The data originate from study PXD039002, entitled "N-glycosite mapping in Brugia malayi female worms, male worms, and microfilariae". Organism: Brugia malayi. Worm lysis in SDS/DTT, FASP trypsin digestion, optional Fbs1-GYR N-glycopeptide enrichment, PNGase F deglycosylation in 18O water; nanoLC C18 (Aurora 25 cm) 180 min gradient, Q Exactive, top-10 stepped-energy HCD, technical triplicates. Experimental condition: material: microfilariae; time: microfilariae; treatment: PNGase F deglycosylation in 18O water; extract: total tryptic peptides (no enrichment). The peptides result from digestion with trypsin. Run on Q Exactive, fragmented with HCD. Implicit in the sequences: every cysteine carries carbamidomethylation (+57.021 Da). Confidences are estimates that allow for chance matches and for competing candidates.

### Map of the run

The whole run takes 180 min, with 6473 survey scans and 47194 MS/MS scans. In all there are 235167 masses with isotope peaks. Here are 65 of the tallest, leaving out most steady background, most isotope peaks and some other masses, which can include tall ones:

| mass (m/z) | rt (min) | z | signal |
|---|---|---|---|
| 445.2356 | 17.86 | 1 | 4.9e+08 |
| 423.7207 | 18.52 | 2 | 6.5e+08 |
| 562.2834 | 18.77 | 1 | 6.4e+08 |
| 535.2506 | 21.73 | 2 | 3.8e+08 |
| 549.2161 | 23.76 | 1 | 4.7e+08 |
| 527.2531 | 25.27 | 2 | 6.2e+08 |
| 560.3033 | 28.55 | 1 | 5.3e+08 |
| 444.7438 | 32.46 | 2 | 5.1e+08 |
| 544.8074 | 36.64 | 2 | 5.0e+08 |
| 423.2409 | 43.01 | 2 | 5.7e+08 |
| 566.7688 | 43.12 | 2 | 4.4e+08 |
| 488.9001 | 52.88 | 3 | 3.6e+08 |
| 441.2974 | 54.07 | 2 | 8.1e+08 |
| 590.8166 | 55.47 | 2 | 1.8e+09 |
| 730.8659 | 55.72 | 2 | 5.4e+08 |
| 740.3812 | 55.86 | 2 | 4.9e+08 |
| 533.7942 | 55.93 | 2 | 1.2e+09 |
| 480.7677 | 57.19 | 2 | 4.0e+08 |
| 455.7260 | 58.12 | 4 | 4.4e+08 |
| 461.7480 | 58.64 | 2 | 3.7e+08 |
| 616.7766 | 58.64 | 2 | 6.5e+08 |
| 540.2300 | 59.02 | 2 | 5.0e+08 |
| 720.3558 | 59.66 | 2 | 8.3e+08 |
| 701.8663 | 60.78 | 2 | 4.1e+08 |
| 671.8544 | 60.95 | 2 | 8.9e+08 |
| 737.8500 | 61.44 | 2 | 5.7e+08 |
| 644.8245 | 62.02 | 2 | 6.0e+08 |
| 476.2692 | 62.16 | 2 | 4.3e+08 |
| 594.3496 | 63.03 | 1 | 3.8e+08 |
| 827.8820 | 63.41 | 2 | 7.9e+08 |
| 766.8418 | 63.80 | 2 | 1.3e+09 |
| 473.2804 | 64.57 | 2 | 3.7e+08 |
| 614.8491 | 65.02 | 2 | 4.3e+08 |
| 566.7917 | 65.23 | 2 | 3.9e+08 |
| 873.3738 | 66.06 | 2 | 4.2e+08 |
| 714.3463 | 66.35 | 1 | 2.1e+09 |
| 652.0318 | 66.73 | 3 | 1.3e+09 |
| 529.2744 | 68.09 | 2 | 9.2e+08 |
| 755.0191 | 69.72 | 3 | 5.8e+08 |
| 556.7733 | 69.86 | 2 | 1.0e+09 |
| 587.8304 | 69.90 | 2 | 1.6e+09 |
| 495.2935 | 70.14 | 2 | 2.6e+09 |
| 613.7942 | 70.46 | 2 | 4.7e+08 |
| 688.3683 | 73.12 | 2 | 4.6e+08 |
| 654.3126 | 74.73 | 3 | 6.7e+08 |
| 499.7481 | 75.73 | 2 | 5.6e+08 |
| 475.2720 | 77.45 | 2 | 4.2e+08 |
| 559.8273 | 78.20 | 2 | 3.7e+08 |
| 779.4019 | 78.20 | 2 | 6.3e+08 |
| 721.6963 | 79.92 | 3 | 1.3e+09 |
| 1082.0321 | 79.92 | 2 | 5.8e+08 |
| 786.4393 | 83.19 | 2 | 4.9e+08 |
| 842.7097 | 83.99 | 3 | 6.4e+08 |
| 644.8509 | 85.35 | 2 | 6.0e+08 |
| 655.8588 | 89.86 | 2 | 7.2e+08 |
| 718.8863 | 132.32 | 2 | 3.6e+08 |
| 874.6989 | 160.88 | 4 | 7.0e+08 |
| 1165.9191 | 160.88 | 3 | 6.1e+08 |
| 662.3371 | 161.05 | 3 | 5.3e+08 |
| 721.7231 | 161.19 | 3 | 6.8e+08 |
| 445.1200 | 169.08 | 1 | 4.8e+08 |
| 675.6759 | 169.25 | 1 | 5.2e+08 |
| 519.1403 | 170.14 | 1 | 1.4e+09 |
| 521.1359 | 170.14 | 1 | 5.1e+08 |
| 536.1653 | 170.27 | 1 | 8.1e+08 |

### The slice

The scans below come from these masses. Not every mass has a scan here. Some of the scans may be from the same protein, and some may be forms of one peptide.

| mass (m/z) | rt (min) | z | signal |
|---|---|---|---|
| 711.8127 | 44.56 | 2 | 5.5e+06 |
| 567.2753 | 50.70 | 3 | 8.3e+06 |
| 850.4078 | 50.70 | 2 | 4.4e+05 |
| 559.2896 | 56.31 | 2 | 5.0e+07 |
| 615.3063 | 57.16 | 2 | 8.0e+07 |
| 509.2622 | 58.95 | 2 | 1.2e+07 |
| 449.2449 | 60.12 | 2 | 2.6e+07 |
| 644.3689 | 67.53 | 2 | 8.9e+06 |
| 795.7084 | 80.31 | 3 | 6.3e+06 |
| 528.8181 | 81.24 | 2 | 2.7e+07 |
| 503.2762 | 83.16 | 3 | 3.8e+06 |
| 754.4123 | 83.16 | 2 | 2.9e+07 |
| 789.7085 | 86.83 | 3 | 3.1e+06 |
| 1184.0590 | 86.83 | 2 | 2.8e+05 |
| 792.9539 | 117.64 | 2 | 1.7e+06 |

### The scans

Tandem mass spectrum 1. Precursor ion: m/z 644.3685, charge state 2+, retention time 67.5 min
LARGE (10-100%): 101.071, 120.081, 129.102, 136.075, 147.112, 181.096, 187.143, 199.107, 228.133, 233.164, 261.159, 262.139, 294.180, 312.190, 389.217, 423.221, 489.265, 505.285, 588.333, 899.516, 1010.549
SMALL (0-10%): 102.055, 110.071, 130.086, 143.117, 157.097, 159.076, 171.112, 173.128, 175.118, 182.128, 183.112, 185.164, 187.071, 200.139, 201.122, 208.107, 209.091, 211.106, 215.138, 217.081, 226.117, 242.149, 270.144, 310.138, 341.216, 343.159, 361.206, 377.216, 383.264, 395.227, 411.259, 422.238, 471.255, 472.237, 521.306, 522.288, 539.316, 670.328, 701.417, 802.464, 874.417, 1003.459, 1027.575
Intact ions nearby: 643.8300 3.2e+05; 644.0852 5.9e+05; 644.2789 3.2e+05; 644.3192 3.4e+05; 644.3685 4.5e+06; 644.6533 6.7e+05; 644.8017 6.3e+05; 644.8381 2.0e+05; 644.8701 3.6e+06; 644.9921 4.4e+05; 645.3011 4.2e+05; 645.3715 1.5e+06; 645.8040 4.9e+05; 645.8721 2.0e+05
Ions assigned: immonium Q (101.071), immonium F (120.081), y1-H2O (129.102), y1-NH3 (130.086), y1 (147.112), int(PT-CO) (171.112), int(PT-H2O) (181.096), int(TL-CO) (187.143), int(PT) (199.107), int(VQ-CO) (200.139), int(TL) (215.138), int(QP) (226.117), int(VQ) (228.133), a2 (233.164), int(IQ) (242.149), b2 (261.159), y2 (262.139), int(PTL-H2O) (294.180), int(PTL) (312.190), int(LVQ) (341.216), int(QVD) (343.159), y3 (361.206), b3 (389.217), int(PTLV) (411.259), y4-H2O (471.255), y4-NH3 (472.237), y4 (489.265), y9-H2O²⁺ (505.285), int(PTLVQ) (539.316), y5 (588.333), y6 (701.417), y7 (802.464), y8 (899.516), y9-NH3 (1010.549), y9 (1027.575)
Possible sequences: {"FIQPTLVQVDK": "confident, 99%"}
From: Multifunctional fusion protein (Bma-alh-6, A0A0J9Y7J2)

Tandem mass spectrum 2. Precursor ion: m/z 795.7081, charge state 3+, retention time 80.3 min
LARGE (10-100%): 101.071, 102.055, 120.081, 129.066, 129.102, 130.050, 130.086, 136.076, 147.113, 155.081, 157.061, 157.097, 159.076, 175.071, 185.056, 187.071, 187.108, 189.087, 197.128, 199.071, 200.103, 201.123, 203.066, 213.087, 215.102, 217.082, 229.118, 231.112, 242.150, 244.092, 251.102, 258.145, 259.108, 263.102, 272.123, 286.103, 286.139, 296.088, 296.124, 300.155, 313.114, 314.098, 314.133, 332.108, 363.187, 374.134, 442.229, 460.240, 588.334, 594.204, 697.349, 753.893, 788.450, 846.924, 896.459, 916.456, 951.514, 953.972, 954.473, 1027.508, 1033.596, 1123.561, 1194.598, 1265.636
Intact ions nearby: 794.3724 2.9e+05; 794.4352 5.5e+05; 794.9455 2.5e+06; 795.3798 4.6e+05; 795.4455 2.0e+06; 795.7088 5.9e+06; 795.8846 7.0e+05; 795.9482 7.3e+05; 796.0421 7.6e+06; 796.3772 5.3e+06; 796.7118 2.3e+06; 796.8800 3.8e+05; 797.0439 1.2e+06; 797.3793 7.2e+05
Ions assigned: immonium Q (101.071), immonium E (102.055), immonium F (120.081), int(AG) (129.066), y1-H2O (129.102), y1-NH3 (130.086), immonium Y (136.076), y1 (147.113), int(VG) (157.097), int(GE-CO) (159.076), a2 (175.071), b2-H2O (185.056), int(GE) (187.071), int(DV-CO) (187.108), int(SE-CO) (189.087), int(SE-H2O) (199.071), int(QA) (200.103), int(SI) (201.123), b2 (203.066), int(DV) (215.102), int(SE) (217.082), int(IQ) (242.150), int(AGD) (244.092), int(YS) (251.102), y2-H2O (258.145), int(FD) (263.102), int(DVG) (272.123), int(VGE) (286.139), int(PSE-H2O) (296.124), int(GEI) (300.155), b3-H2O (314.098), int(PSE) (314.133), b3 (332.108), y3 (363.187), y4-H2O (442.229), y4 (460.240), y5 (588.334), b5 (594.204), y13²⁺ (697.349), y14²⁺ (753.893), y7 (788.450), y16²⁺ (846.924), y17²⁺ (896.459), y8 (951.514), y18²⁺ (953.972), y18²⁺+i (954.473), y19²⁺ (1027.508), y10 (1123.561), y11 (1194.598), y12 (1265.636)
Possible sequences: {"DSEFDVGEIQAAGDYSIKPSEK": "confident, 99%"}
From: Putative H/ACA ribonucleoprotein complex subunit 4 (Bm8359, A0A1P6CDC2)

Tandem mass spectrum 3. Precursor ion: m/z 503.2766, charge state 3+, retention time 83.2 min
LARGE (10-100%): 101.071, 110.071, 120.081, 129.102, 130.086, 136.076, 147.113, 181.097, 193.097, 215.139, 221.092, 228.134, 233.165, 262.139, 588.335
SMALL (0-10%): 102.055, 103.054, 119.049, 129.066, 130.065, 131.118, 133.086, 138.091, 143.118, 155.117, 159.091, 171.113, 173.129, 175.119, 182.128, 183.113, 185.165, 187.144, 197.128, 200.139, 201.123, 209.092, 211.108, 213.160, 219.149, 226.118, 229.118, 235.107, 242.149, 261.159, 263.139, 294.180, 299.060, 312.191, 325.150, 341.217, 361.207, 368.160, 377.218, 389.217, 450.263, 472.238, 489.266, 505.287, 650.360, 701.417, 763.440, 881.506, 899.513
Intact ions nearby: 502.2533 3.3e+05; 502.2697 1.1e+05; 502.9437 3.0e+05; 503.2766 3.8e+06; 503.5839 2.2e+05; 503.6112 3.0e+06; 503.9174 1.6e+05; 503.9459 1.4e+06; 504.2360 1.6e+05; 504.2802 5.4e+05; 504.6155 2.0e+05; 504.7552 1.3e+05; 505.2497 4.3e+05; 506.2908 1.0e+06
Compared with scan 1, this peptide measures about 220.09 Da heavier. Recurring here: that scan's y1, y2, y3, y4, y5, y6 and y8.
Ions assigned: immonium Q (101.071), immonium F (120.081), y1-H2O (129.102), y1-NH3 (130.086), immonium Y (136.076), y1 (147.113), int(LV-CO) (185.165), int(TL-CO) (187.144), a2 (193.097), int(TL-H2O) (197.128), int(VQ-CO) (200.139), int(LV) (213.160), int(TL) (215.139), b2 (221.092), int(QP) (226.118), int(VQ) (228.134), int(FI-CO) (233.165), int(IQ) (242.149), int(FI) (261.159), y2 (262.139), int(PTL-H2O) (294.180), int(PTL) (312.191), int(LVQ) (341.217), y3 (361.207), b3 (368.160), int(FIQ) (389.217), y8²⁺ (450.263), y4-NH3 (472.238), y4 (489.266), y9-H2O²⁺ (505.287), y5 (588.335), y6 (701.417), y8-H2O (881.506), y8 (899.513)
Possible sequences: {"GYFIQPTLVQVDK": "confident, 99%"}
From: Multifunctional fusion protein (Bma-alh-6, A0A0J9Y7J2)

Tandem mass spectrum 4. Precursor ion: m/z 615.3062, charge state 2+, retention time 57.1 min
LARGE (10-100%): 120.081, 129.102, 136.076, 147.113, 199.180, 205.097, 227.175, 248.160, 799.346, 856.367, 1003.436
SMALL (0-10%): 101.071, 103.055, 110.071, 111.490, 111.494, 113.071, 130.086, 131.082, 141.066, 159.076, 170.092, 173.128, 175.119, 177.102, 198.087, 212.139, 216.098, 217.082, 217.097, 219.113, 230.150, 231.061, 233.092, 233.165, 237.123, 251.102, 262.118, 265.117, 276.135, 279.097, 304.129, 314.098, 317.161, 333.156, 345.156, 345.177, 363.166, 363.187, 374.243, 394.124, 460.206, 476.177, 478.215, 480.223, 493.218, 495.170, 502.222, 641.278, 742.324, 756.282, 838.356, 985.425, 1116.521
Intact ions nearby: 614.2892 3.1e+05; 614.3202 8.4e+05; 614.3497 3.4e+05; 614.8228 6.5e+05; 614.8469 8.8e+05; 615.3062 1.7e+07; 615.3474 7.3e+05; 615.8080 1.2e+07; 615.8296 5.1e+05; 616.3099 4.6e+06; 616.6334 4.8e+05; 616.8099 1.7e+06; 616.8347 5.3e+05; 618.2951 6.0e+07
Ions assigned: immonium F (120.081), y1-H2O (129.102), y1-NH3 (130.086), int(GT-CO) (131.082), immonium Y (136.076), int(GT-H2O) (141.066), y1 (147.113), int(GT) (159.076), int(FG-CO) (177.102), int(GGT-H2O) (198.087), a2 (199.180), int(FG) (205.097), int(GGT) (216.098), int(DT) (217.082), b2 (227.175), y2-H2O (230.150), int(DD) (231.061), int(TY-CO) (237.123), y2 (248.160), int(YD-CO) (251.102), int(FGG) (262.118), int(TY) (265.117), int(YD) (279.097), y3-H2O (345.177), int(FGGT) (363.166), y3 (363.187), b3 (374.243), int(YDD) (394.124), y4-H2O (460.206), y4 (478.215), y9-H2O²⁺ (493.218), int(TYDD) (495.170), y9²⁺ (502.222), y5 (641.278), y6 (742.324), y7 (799.346), y8-H2O (838.356), y8 (856.367), y9-H2O (985.425), y9 (1003.436), y10 (1116.521)
Possible sequences: {"IIFGGTYDDTK": "confident, 99%"}
From: Multifunctional fusion protein (Bma-alh-6, A0A0J9Y7J2)

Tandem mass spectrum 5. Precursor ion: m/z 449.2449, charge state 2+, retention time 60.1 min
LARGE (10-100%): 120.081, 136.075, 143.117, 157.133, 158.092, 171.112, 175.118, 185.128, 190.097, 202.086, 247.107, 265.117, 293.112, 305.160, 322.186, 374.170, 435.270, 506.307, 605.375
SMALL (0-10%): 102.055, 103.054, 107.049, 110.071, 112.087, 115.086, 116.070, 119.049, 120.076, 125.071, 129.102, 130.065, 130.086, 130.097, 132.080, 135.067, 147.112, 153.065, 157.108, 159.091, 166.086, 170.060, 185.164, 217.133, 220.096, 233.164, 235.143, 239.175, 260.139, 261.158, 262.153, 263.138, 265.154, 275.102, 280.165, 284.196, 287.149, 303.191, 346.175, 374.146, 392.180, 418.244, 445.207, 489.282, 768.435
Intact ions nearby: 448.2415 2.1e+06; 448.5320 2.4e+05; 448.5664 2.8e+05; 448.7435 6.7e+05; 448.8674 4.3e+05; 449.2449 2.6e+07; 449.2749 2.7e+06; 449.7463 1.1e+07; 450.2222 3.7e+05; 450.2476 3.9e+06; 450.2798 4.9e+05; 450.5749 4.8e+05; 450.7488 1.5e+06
Ions assigned: a1 (102.055), immonium R-NH3 (112.087), immonium F (120.081), immonium Y (136.075), int(VA-CO) (143.117), y1-H2O (157.108), int(AI-CO) (157.133), y1-NH3 (158.092), int(VA) (171.112), y1 (175.118), int(AI) (185.128), int(IF-CO) (233.164), int(YV-CO) (235.143), int(IF) (261.158), int(YV) (263.138), a2 (265.117), b2-H2O (275.102), int(VAI) (284.196), b2 (293.112), y5²⁺ (303.191), y2-NH3 (305.160), y2 (322.186), b3-H2O (374.170), b3 (392.180), y3-NH3 (418.244), y3 (435.270), b4-H2O (445.207), y4-NH3 (489.282), y4 (506.307), y5 (605.375), y6 (768.435)
Possible sequences: {"EYVAIFR": "confident, 99%"}
From: Putative H/ACA ribonucleoprotein complex subunit 4 (Bm8359, A0A1P6CDC2)

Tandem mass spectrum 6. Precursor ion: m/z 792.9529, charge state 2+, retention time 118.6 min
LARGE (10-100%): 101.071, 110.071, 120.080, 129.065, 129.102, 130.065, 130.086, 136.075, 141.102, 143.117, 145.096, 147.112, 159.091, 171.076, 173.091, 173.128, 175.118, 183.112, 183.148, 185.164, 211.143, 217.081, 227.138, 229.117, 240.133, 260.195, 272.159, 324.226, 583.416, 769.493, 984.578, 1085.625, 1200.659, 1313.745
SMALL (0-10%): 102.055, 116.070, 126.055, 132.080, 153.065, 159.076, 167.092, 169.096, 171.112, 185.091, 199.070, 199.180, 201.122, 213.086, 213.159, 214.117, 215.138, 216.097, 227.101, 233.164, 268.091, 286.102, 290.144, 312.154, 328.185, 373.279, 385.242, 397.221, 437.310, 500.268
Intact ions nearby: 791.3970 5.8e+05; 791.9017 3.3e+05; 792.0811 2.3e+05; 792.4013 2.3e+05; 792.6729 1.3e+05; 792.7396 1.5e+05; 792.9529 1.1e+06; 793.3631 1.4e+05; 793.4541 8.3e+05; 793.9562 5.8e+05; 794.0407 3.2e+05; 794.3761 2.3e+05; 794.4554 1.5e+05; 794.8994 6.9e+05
Ions assigned: immonium Q (101.071), y1-H2O (129.102), y1-NH3 (130.086), a2 (145.096), y1 (147.112), immonium W (159.091), b2 (173.091), y2 (260.195), b3 (272.159), int(PLL) (324.226), int(VLD) (328.185), y3 (373.279), b4 (385.242), int(WPL) (397.221), int(PLLL) (437.310), b5 (500.268), y5 (583.416), y6 (769.493), y8 (984.578), y9 (1085.625), y10 (1200.659), y11 (1313.745)
Possible sequences: {"TAVLDTSQWPLLLK": "confident, 99%"}
From: Putative H/ACA ribonucleoprotein complex subunit 4 (Bm8359, A0A1P6CDC2)

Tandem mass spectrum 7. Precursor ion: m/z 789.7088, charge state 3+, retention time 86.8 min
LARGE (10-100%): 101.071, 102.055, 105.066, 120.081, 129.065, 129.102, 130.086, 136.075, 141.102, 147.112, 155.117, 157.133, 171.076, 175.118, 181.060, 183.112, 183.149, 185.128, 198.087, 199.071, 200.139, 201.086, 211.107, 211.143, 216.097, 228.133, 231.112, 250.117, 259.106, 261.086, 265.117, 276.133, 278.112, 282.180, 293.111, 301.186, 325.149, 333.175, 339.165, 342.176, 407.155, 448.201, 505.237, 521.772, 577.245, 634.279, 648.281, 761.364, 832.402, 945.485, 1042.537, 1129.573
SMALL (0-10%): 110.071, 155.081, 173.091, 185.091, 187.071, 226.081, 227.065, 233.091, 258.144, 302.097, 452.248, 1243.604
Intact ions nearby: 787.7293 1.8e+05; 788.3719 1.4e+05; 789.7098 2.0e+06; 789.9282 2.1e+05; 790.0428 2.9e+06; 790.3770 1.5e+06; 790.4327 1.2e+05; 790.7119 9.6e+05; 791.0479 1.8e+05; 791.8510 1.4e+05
Ions assigned: immonium Q (101.071), immonium E (102.055), immonium F (120.081), y1-H2O (129.102), y1-NH3 (130.086), immonium Y (136.075), y1 (147.112), int(LA-CO) (157.133), int(AE-CO) (173.091), int(PL-CO) (183.149), int(SP) (185.091), int(LA) (185.128), int(GE) (187.071), int(QS-H2O) (198.087), a2 (200.139), int(AE) (201.086), b2-NH3 (211.107), int(PL) (211.143), int(QS) (216.097), b2 (228.133), int(NY-CO) (250.117), y2-H2O (258.144), int(YE-CO) (265.117), int(FQ) (276.133), int(NY) (278.112), int(PLA) (282.180), int(YE) (293.111), int(EDG) (302.097), b3-NH3 (325.149), y3 (333.175), b3 (342.176), int(NYE) (407.155), y4 (448.201), b4 (505.237), y10²⁺ (521.772), y5 (577.245), b5 (634.279), y6 (648.281), y7 (761.364), y8 (832.402), y9 (945.485), y10 (1042.537), y11 (1129.573), y12 (1243.604)
Possible sequences: {"NLNYEFQSQNSPLAIAEDGEK": "confident, 99%"}
From: Anaphase-promoting complex subunit 4 WD40 domain-containing protein (Bm8696, A0A4E9EZ39)

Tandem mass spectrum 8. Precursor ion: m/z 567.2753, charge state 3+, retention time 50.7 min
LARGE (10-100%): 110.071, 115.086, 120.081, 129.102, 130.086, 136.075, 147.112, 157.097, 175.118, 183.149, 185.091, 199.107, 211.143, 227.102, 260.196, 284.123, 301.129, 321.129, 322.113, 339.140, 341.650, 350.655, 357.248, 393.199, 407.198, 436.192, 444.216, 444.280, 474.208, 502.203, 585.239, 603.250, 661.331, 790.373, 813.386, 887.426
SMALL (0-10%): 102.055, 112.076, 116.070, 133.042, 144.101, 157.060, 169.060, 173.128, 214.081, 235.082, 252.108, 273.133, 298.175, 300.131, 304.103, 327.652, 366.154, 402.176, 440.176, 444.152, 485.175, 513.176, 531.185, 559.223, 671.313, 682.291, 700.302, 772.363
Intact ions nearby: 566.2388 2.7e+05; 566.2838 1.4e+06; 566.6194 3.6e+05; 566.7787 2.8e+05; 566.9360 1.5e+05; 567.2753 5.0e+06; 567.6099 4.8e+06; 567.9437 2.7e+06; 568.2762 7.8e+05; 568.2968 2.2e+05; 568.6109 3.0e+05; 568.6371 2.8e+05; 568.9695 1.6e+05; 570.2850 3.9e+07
Ions assigned: immonium E (102.055), immonium H (110.071), y1-H2O (129.102), y1-NH3 (130.086), immonium C(cam) (133.042), immonium Y (136.075), y1 (147.112), int(SP-CO) (157.097), int(PL-CO) (183.149), int(SP) (185.091), int(TP) (199.107), int(PL) (211.143), int(PE) (227.102), int(NH) (252.108), y2 (260.196), int(HY-CO) (273.133), int(PEG) (284.123), int(SPL) (298.175), int(HY) (301.129), b3-H2O (321.129), b3-NH3 (322.113), b3 (339.140), b6-H2O²⁺ (341.650), b6²⁺ (350.655), y3 (357.248), int(HYT) (402.176), b7²⁺ (407.198), int(PEGC) (444.152), y8²⁺ (444.216), y4 (444.280), a4 (474.208), b4-NH3 (485.175), b4 (502.203), int(PEGCS) (531.185), b5-H2O (585.239), b5 (603.250), y6 (661.331), b6-H2O (682.291), b6 (700.302), y7-H2O (772.363), y7 (790.373), b7 (813.386), y8 (887.426)
Possible sequences: {"SNHYTPLPEGCSPLK": "confident, 99%"}
From: Putative H/ACA ribonucleoprotein complex subunit 4 (Bm8359, A0A1P6CDC2)

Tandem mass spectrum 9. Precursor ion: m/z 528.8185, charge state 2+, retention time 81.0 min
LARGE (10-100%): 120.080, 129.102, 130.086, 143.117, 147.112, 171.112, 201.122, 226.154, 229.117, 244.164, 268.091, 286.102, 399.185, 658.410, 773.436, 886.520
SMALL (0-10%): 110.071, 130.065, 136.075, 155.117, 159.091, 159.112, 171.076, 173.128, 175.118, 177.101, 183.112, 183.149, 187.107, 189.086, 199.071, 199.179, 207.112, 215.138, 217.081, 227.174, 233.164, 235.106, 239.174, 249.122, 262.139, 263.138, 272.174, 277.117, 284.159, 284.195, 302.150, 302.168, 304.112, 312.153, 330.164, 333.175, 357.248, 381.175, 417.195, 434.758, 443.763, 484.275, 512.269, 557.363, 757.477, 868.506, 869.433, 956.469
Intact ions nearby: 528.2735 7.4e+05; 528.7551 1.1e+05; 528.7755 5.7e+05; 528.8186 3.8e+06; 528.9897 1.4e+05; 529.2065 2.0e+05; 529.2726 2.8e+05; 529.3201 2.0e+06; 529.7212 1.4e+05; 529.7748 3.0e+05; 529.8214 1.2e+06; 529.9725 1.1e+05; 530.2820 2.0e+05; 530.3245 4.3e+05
Ions assigned: y1-H2O (129.102), y1-NH3 (130.086), a2 (143.117), y1 (147.112), int(TS-H2O) (171.076), b2 (171.112), int(SI-CO) (173.128), int(SI-H2O) (183.112), int(TS) (189.086), int(DT-H2O) (199.071), int(IL-CO) (199.179), int(SI) (201.122), int(DT) (217.081), y2-H2O (226.154), int(IL) (227.174), int(LD) (229.117), y2 (244.164), int(TSI-H2O) (284.159), b3 (284.195), int(DTS-H2O) (286.102), int(TSI) (302.168), int(DTS) (304.112), int(LDT-H2O) (312.153), int(LDT) (330.164), y3 (357.248), int(LDTS) (417.195), y8-H2O²⁺ (434.758), y8²⁺ (443.763), y5 (557.363), y6 (658.410), y7 (773.436), y8-H2O (868.506), y8 (886.520)
Possible sequences: {"GILDTSILPK": "confident, 99%"}
From: Anaphase-promoting complex subunit 4 WD40 domain-containing protein (Bm8696, A0A4E9EZ39)

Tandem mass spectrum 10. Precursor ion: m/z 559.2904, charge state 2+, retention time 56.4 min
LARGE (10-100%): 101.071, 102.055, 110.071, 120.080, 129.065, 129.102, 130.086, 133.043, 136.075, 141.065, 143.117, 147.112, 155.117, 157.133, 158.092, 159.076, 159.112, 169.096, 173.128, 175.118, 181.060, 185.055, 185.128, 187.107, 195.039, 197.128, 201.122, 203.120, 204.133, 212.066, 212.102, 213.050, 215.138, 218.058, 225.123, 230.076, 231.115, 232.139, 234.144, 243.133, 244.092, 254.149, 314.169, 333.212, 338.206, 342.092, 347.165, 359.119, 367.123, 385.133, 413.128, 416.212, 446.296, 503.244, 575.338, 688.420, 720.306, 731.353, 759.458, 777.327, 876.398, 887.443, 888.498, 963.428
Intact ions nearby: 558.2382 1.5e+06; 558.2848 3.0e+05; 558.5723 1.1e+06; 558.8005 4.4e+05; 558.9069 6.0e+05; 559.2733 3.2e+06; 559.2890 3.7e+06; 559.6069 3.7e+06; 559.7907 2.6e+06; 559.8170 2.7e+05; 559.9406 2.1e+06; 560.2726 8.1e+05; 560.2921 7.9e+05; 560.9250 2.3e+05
Ions assigned: immonium E (102.055), y1-H2O (129.102), y1-NH3 (130.086), y1 (147.112), b2-H2O (212.066), b2-NH3 (213.050), b2 (230.076), y2 (234.144), int(EAL) (314.169), y3 (333.212), b3-NH3 (342.092), b3 (359.119), b4-NH3 (413.128), y4 (446.296), y5 (575.338), y6 (688.420), y7 (759.458), y8 (888.498)
Possible sequences: {"DNEALEIVSK": "confident, 99%"}
From: Multifunctional fusion protein (Bma-alh-6, A0A0J9Y7J2)

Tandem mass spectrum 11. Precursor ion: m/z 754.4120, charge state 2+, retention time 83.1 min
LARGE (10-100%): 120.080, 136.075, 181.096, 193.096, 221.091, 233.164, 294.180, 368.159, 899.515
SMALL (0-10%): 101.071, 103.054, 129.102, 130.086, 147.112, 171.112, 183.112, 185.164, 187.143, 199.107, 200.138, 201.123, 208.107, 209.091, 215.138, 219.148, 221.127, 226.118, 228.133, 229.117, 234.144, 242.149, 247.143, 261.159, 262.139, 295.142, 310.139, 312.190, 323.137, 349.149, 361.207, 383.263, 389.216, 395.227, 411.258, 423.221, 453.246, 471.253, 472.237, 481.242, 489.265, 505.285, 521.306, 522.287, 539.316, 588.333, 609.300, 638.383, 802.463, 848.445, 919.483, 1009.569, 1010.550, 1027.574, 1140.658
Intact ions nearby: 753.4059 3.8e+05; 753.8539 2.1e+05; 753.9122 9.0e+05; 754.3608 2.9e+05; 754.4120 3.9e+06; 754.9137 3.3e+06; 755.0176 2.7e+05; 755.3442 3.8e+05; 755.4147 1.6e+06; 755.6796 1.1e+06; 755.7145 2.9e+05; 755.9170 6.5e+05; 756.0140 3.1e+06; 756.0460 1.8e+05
The same neutral mass as scan 3, at another charge and at about the same time. Recurring here: that scan's b2, b3, y1, y2, y3, y4, y5 and y8.
Ions assigned: immonium Q (101.071), immonium F (120.080), y1-H2O (129.102), y1-NH3 (130.086), immonium Y (136.075), y1 (147.112), int(PT-CO) (171.112), int(PT-H2O) (181.096), int(TL-CO) (187.143), a2 (193.096), int(PT) (199.107), int(VQ-CO) (200.138), int(TL) (215.138), b2 (221.091), int(QP) (226.118), int(VQ) (228.133), int(FI-CO) (233.164), int(IQ) (242.149), int(FI) (261.159), y2 (262.139), int(PTL-H2O) (294.180), int(PTL) (312.190), y3 (361.207), b3 (368.159), int(FIQ) (389.216), int(PTLV) (411.258), a4 (453.246), y4-H2O (471.253), y4-NH3 (472.237), b4 (481.242), y4 (489.265), y9-H2O²⁺ (505.285), int(PTLVQ) (539.316), y5 (588.333), b5 (609.300), int(PTLVQV) (638.383), y7 (802.463), y8 (899.515), y9-H2O (1009.569), y9-NH3 (1010.550), y9 (1027.574), y10 (1140.658)
Possible sequences: {"GYFIQPTLVQVDK": "confident, 99%"}
From: Multifunctional fusion protein (Bma-alh-6, A0A0J9Y7J2)

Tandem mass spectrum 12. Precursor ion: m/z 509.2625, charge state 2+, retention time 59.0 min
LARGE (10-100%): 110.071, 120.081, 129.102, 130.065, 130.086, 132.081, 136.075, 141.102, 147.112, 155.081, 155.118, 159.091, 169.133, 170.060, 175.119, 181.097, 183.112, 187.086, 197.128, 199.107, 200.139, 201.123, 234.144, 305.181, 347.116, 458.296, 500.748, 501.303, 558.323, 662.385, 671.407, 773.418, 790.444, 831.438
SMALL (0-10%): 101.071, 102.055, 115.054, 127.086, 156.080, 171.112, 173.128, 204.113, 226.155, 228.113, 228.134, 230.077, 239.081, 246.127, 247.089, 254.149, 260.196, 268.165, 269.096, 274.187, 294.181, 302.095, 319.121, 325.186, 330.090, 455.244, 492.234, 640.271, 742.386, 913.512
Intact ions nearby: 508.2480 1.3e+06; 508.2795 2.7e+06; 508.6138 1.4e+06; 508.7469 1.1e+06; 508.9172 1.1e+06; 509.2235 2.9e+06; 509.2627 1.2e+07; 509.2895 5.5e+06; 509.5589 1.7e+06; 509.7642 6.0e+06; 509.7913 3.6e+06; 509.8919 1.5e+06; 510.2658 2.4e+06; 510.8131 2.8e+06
Ions assigned: y1-H2O (129.102), y1-NH3 (130.086), y1 (147.112), immonium W (159.091), y2 (234.144), int(GPV) (254.149), int(LGP) (268.165), y3 (305.181), a2 (319.121), int(GPVA) (325.186), b2 (347.116), precursor-NH3²⁺ (500.748), y5 (501.303), y6 (558.323), y7 (671.407), y8 (831.438)
Possible sequences: {"WCLGPVASK": "confident, 99%"}
From: Putative H/ACA ribonucleoprotein complex subunit 4 (Bm8359, A0A1P6CDC2)

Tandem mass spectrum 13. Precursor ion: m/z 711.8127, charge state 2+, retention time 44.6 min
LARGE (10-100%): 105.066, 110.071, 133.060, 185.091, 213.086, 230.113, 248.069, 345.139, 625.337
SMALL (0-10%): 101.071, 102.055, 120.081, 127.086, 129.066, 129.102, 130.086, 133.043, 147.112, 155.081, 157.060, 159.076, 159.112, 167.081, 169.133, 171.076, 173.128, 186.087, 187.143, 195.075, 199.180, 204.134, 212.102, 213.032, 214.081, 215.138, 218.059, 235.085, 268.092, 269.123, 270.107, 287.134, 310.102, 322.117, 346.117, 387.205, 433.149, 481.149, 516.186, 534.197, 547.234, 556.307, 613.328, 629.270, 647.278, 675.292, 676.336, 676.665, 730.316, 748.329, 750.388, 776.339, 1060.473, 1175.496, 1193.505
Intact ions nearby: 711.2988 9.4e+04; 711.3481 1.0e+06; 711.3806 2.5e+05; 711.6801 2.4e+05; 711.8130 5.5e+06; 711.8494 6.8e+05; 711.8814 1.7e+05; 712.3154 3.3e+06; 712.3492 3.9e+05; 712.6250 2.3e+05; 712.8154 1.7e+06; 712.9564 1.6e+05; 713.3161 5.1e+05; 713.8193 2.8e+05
Ions assigned: immonium Q (101.071), immonium C(cam) (133.043), y1 (133.060), int(TG) (159.076), int(GQ) (186.087), int(TL-CO) (187.143), y2-H2O (212.102), y2-NH3 (213.086), int(TL) (215.138), int(CG) (218.059), y2 (230.113), b2 (248.069), int(GQT-H2O) (269.123), int(GQT) (287.134), y3 (345.139), int(CGQ) (346.117), b4 (433.149), b5-H2O (516.186), b5 (534.197), b6-H2O (629.270), b6 (647.278), y7 (675.292), b7-H2O (730.316), b7 (748.329), y8 (776.339), b11-H2O (1060.473), b12-H2O (1175.496), b12 (1193.505)
Possible sequences: {"SCGQTLTGSSVDPN": "confident, 99%"}
From: Anaphase-promoting complex subunit 4 WD40 domain-containing protein (Bm8696, A0A4E9EZ39)

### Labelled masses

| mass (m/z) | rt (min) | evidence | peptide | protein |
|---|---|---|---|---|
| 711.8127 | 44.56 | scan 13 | SCGQTLTGSSVDPN | Anaphase-promoting complex subunit 4 WD40 domain-containing protein (A0A4E9EZ39) |
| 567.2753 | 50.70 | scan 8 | SNHYTPLPEGCSPLK | Putative H/ACA ribonucleoprotein complex subunit 4 (A0A1P6CDC2) |
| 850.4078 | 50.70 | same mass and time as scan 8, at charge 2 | SNHYTPLPEGCSPLK | Putative H/ACA ribonucleoprotein complex subunit 4 (A0A1P6CDC2) |
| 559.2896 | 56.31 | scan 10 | DNEALEIVSK | Bma-alh-6 |
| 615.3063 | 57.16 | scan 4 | IIFGGTYDDTK | Bma-alh-6 |
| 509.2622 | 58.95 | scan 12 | WCLGPVASK | Putative H/ACA ribonucleoprotein complex subunit 4 (A0A1P6CDC2) |
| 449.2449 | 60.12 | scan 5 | EYVAIFR | Putative H/ACA ribonucleoprotein complex subunit 4 (A0A1P6CDC2) |
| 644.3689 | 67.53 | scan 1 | FIQPTLVQVDK | Bma-alh-6 |
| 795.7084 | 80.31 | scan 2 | DSEFDVGEIQAAGDYSIKPSEK | Putative H/ACA ribonucleoprotein complex subunit 4 (A0A1P6CDC2) |
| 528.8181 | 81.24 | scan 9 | GILDTSILPK | Anaphase-promoting complex subunit 4 WD40 domain-containing protein (A0A4E9EZ39) |
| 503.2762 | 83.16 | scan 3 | GYFIQPTLVQVDK | Bma-alh-6 |
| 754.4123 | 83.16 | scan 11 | GYFIQPTLVQVDK | Bma-alh-6 |
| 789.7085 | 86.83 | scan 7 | NLNYEFQSQNSPLAIAEDGEK | Anaphase-promoting complex subunit 4 WD40 domain-containing protein (A0A4E9EZ39) |
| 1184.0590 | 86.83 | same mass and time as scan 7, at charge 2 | NLNYEFQSQNSPLAIAEDGEK | Anaphase-promoting complex subunit 4 WD40 domain-containing protein (A0A4E9EZ39) |
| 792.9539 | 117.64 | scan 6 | TAVLDTSQWPLLLK | Putative H/ACA ribonucleoprotein complex subunit 4 (A0A1P6CDC2) |

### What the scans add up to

- Scans 1, 3, 4, 10 and 11: 4 peptides of Multifunctional fusion protein (Bma-alh-6, A0A0J9Y7J2). These scans cover residues 422-445 and 467-476 of its 570 residues.
- Scans 2, 5, 6, 8 and 12: 5 peptides of Putative H/ACA ribonucleoprotein complex subunit 4 (Bm8359, A0A1P6CDC2). These scans cover residues 10-45, 54-68, 140-146 and 368-376 of its 452 residues.
- Scans 7, 9 and 13: 3 peptides of Anaphase-promoting complex subunit 4 WD40 domain-containing protein (Bm8696, A0A4E9EZ39). These scans cover residues 1355-1375, 1378-1387 and 1409-1422 of its 1538 residues.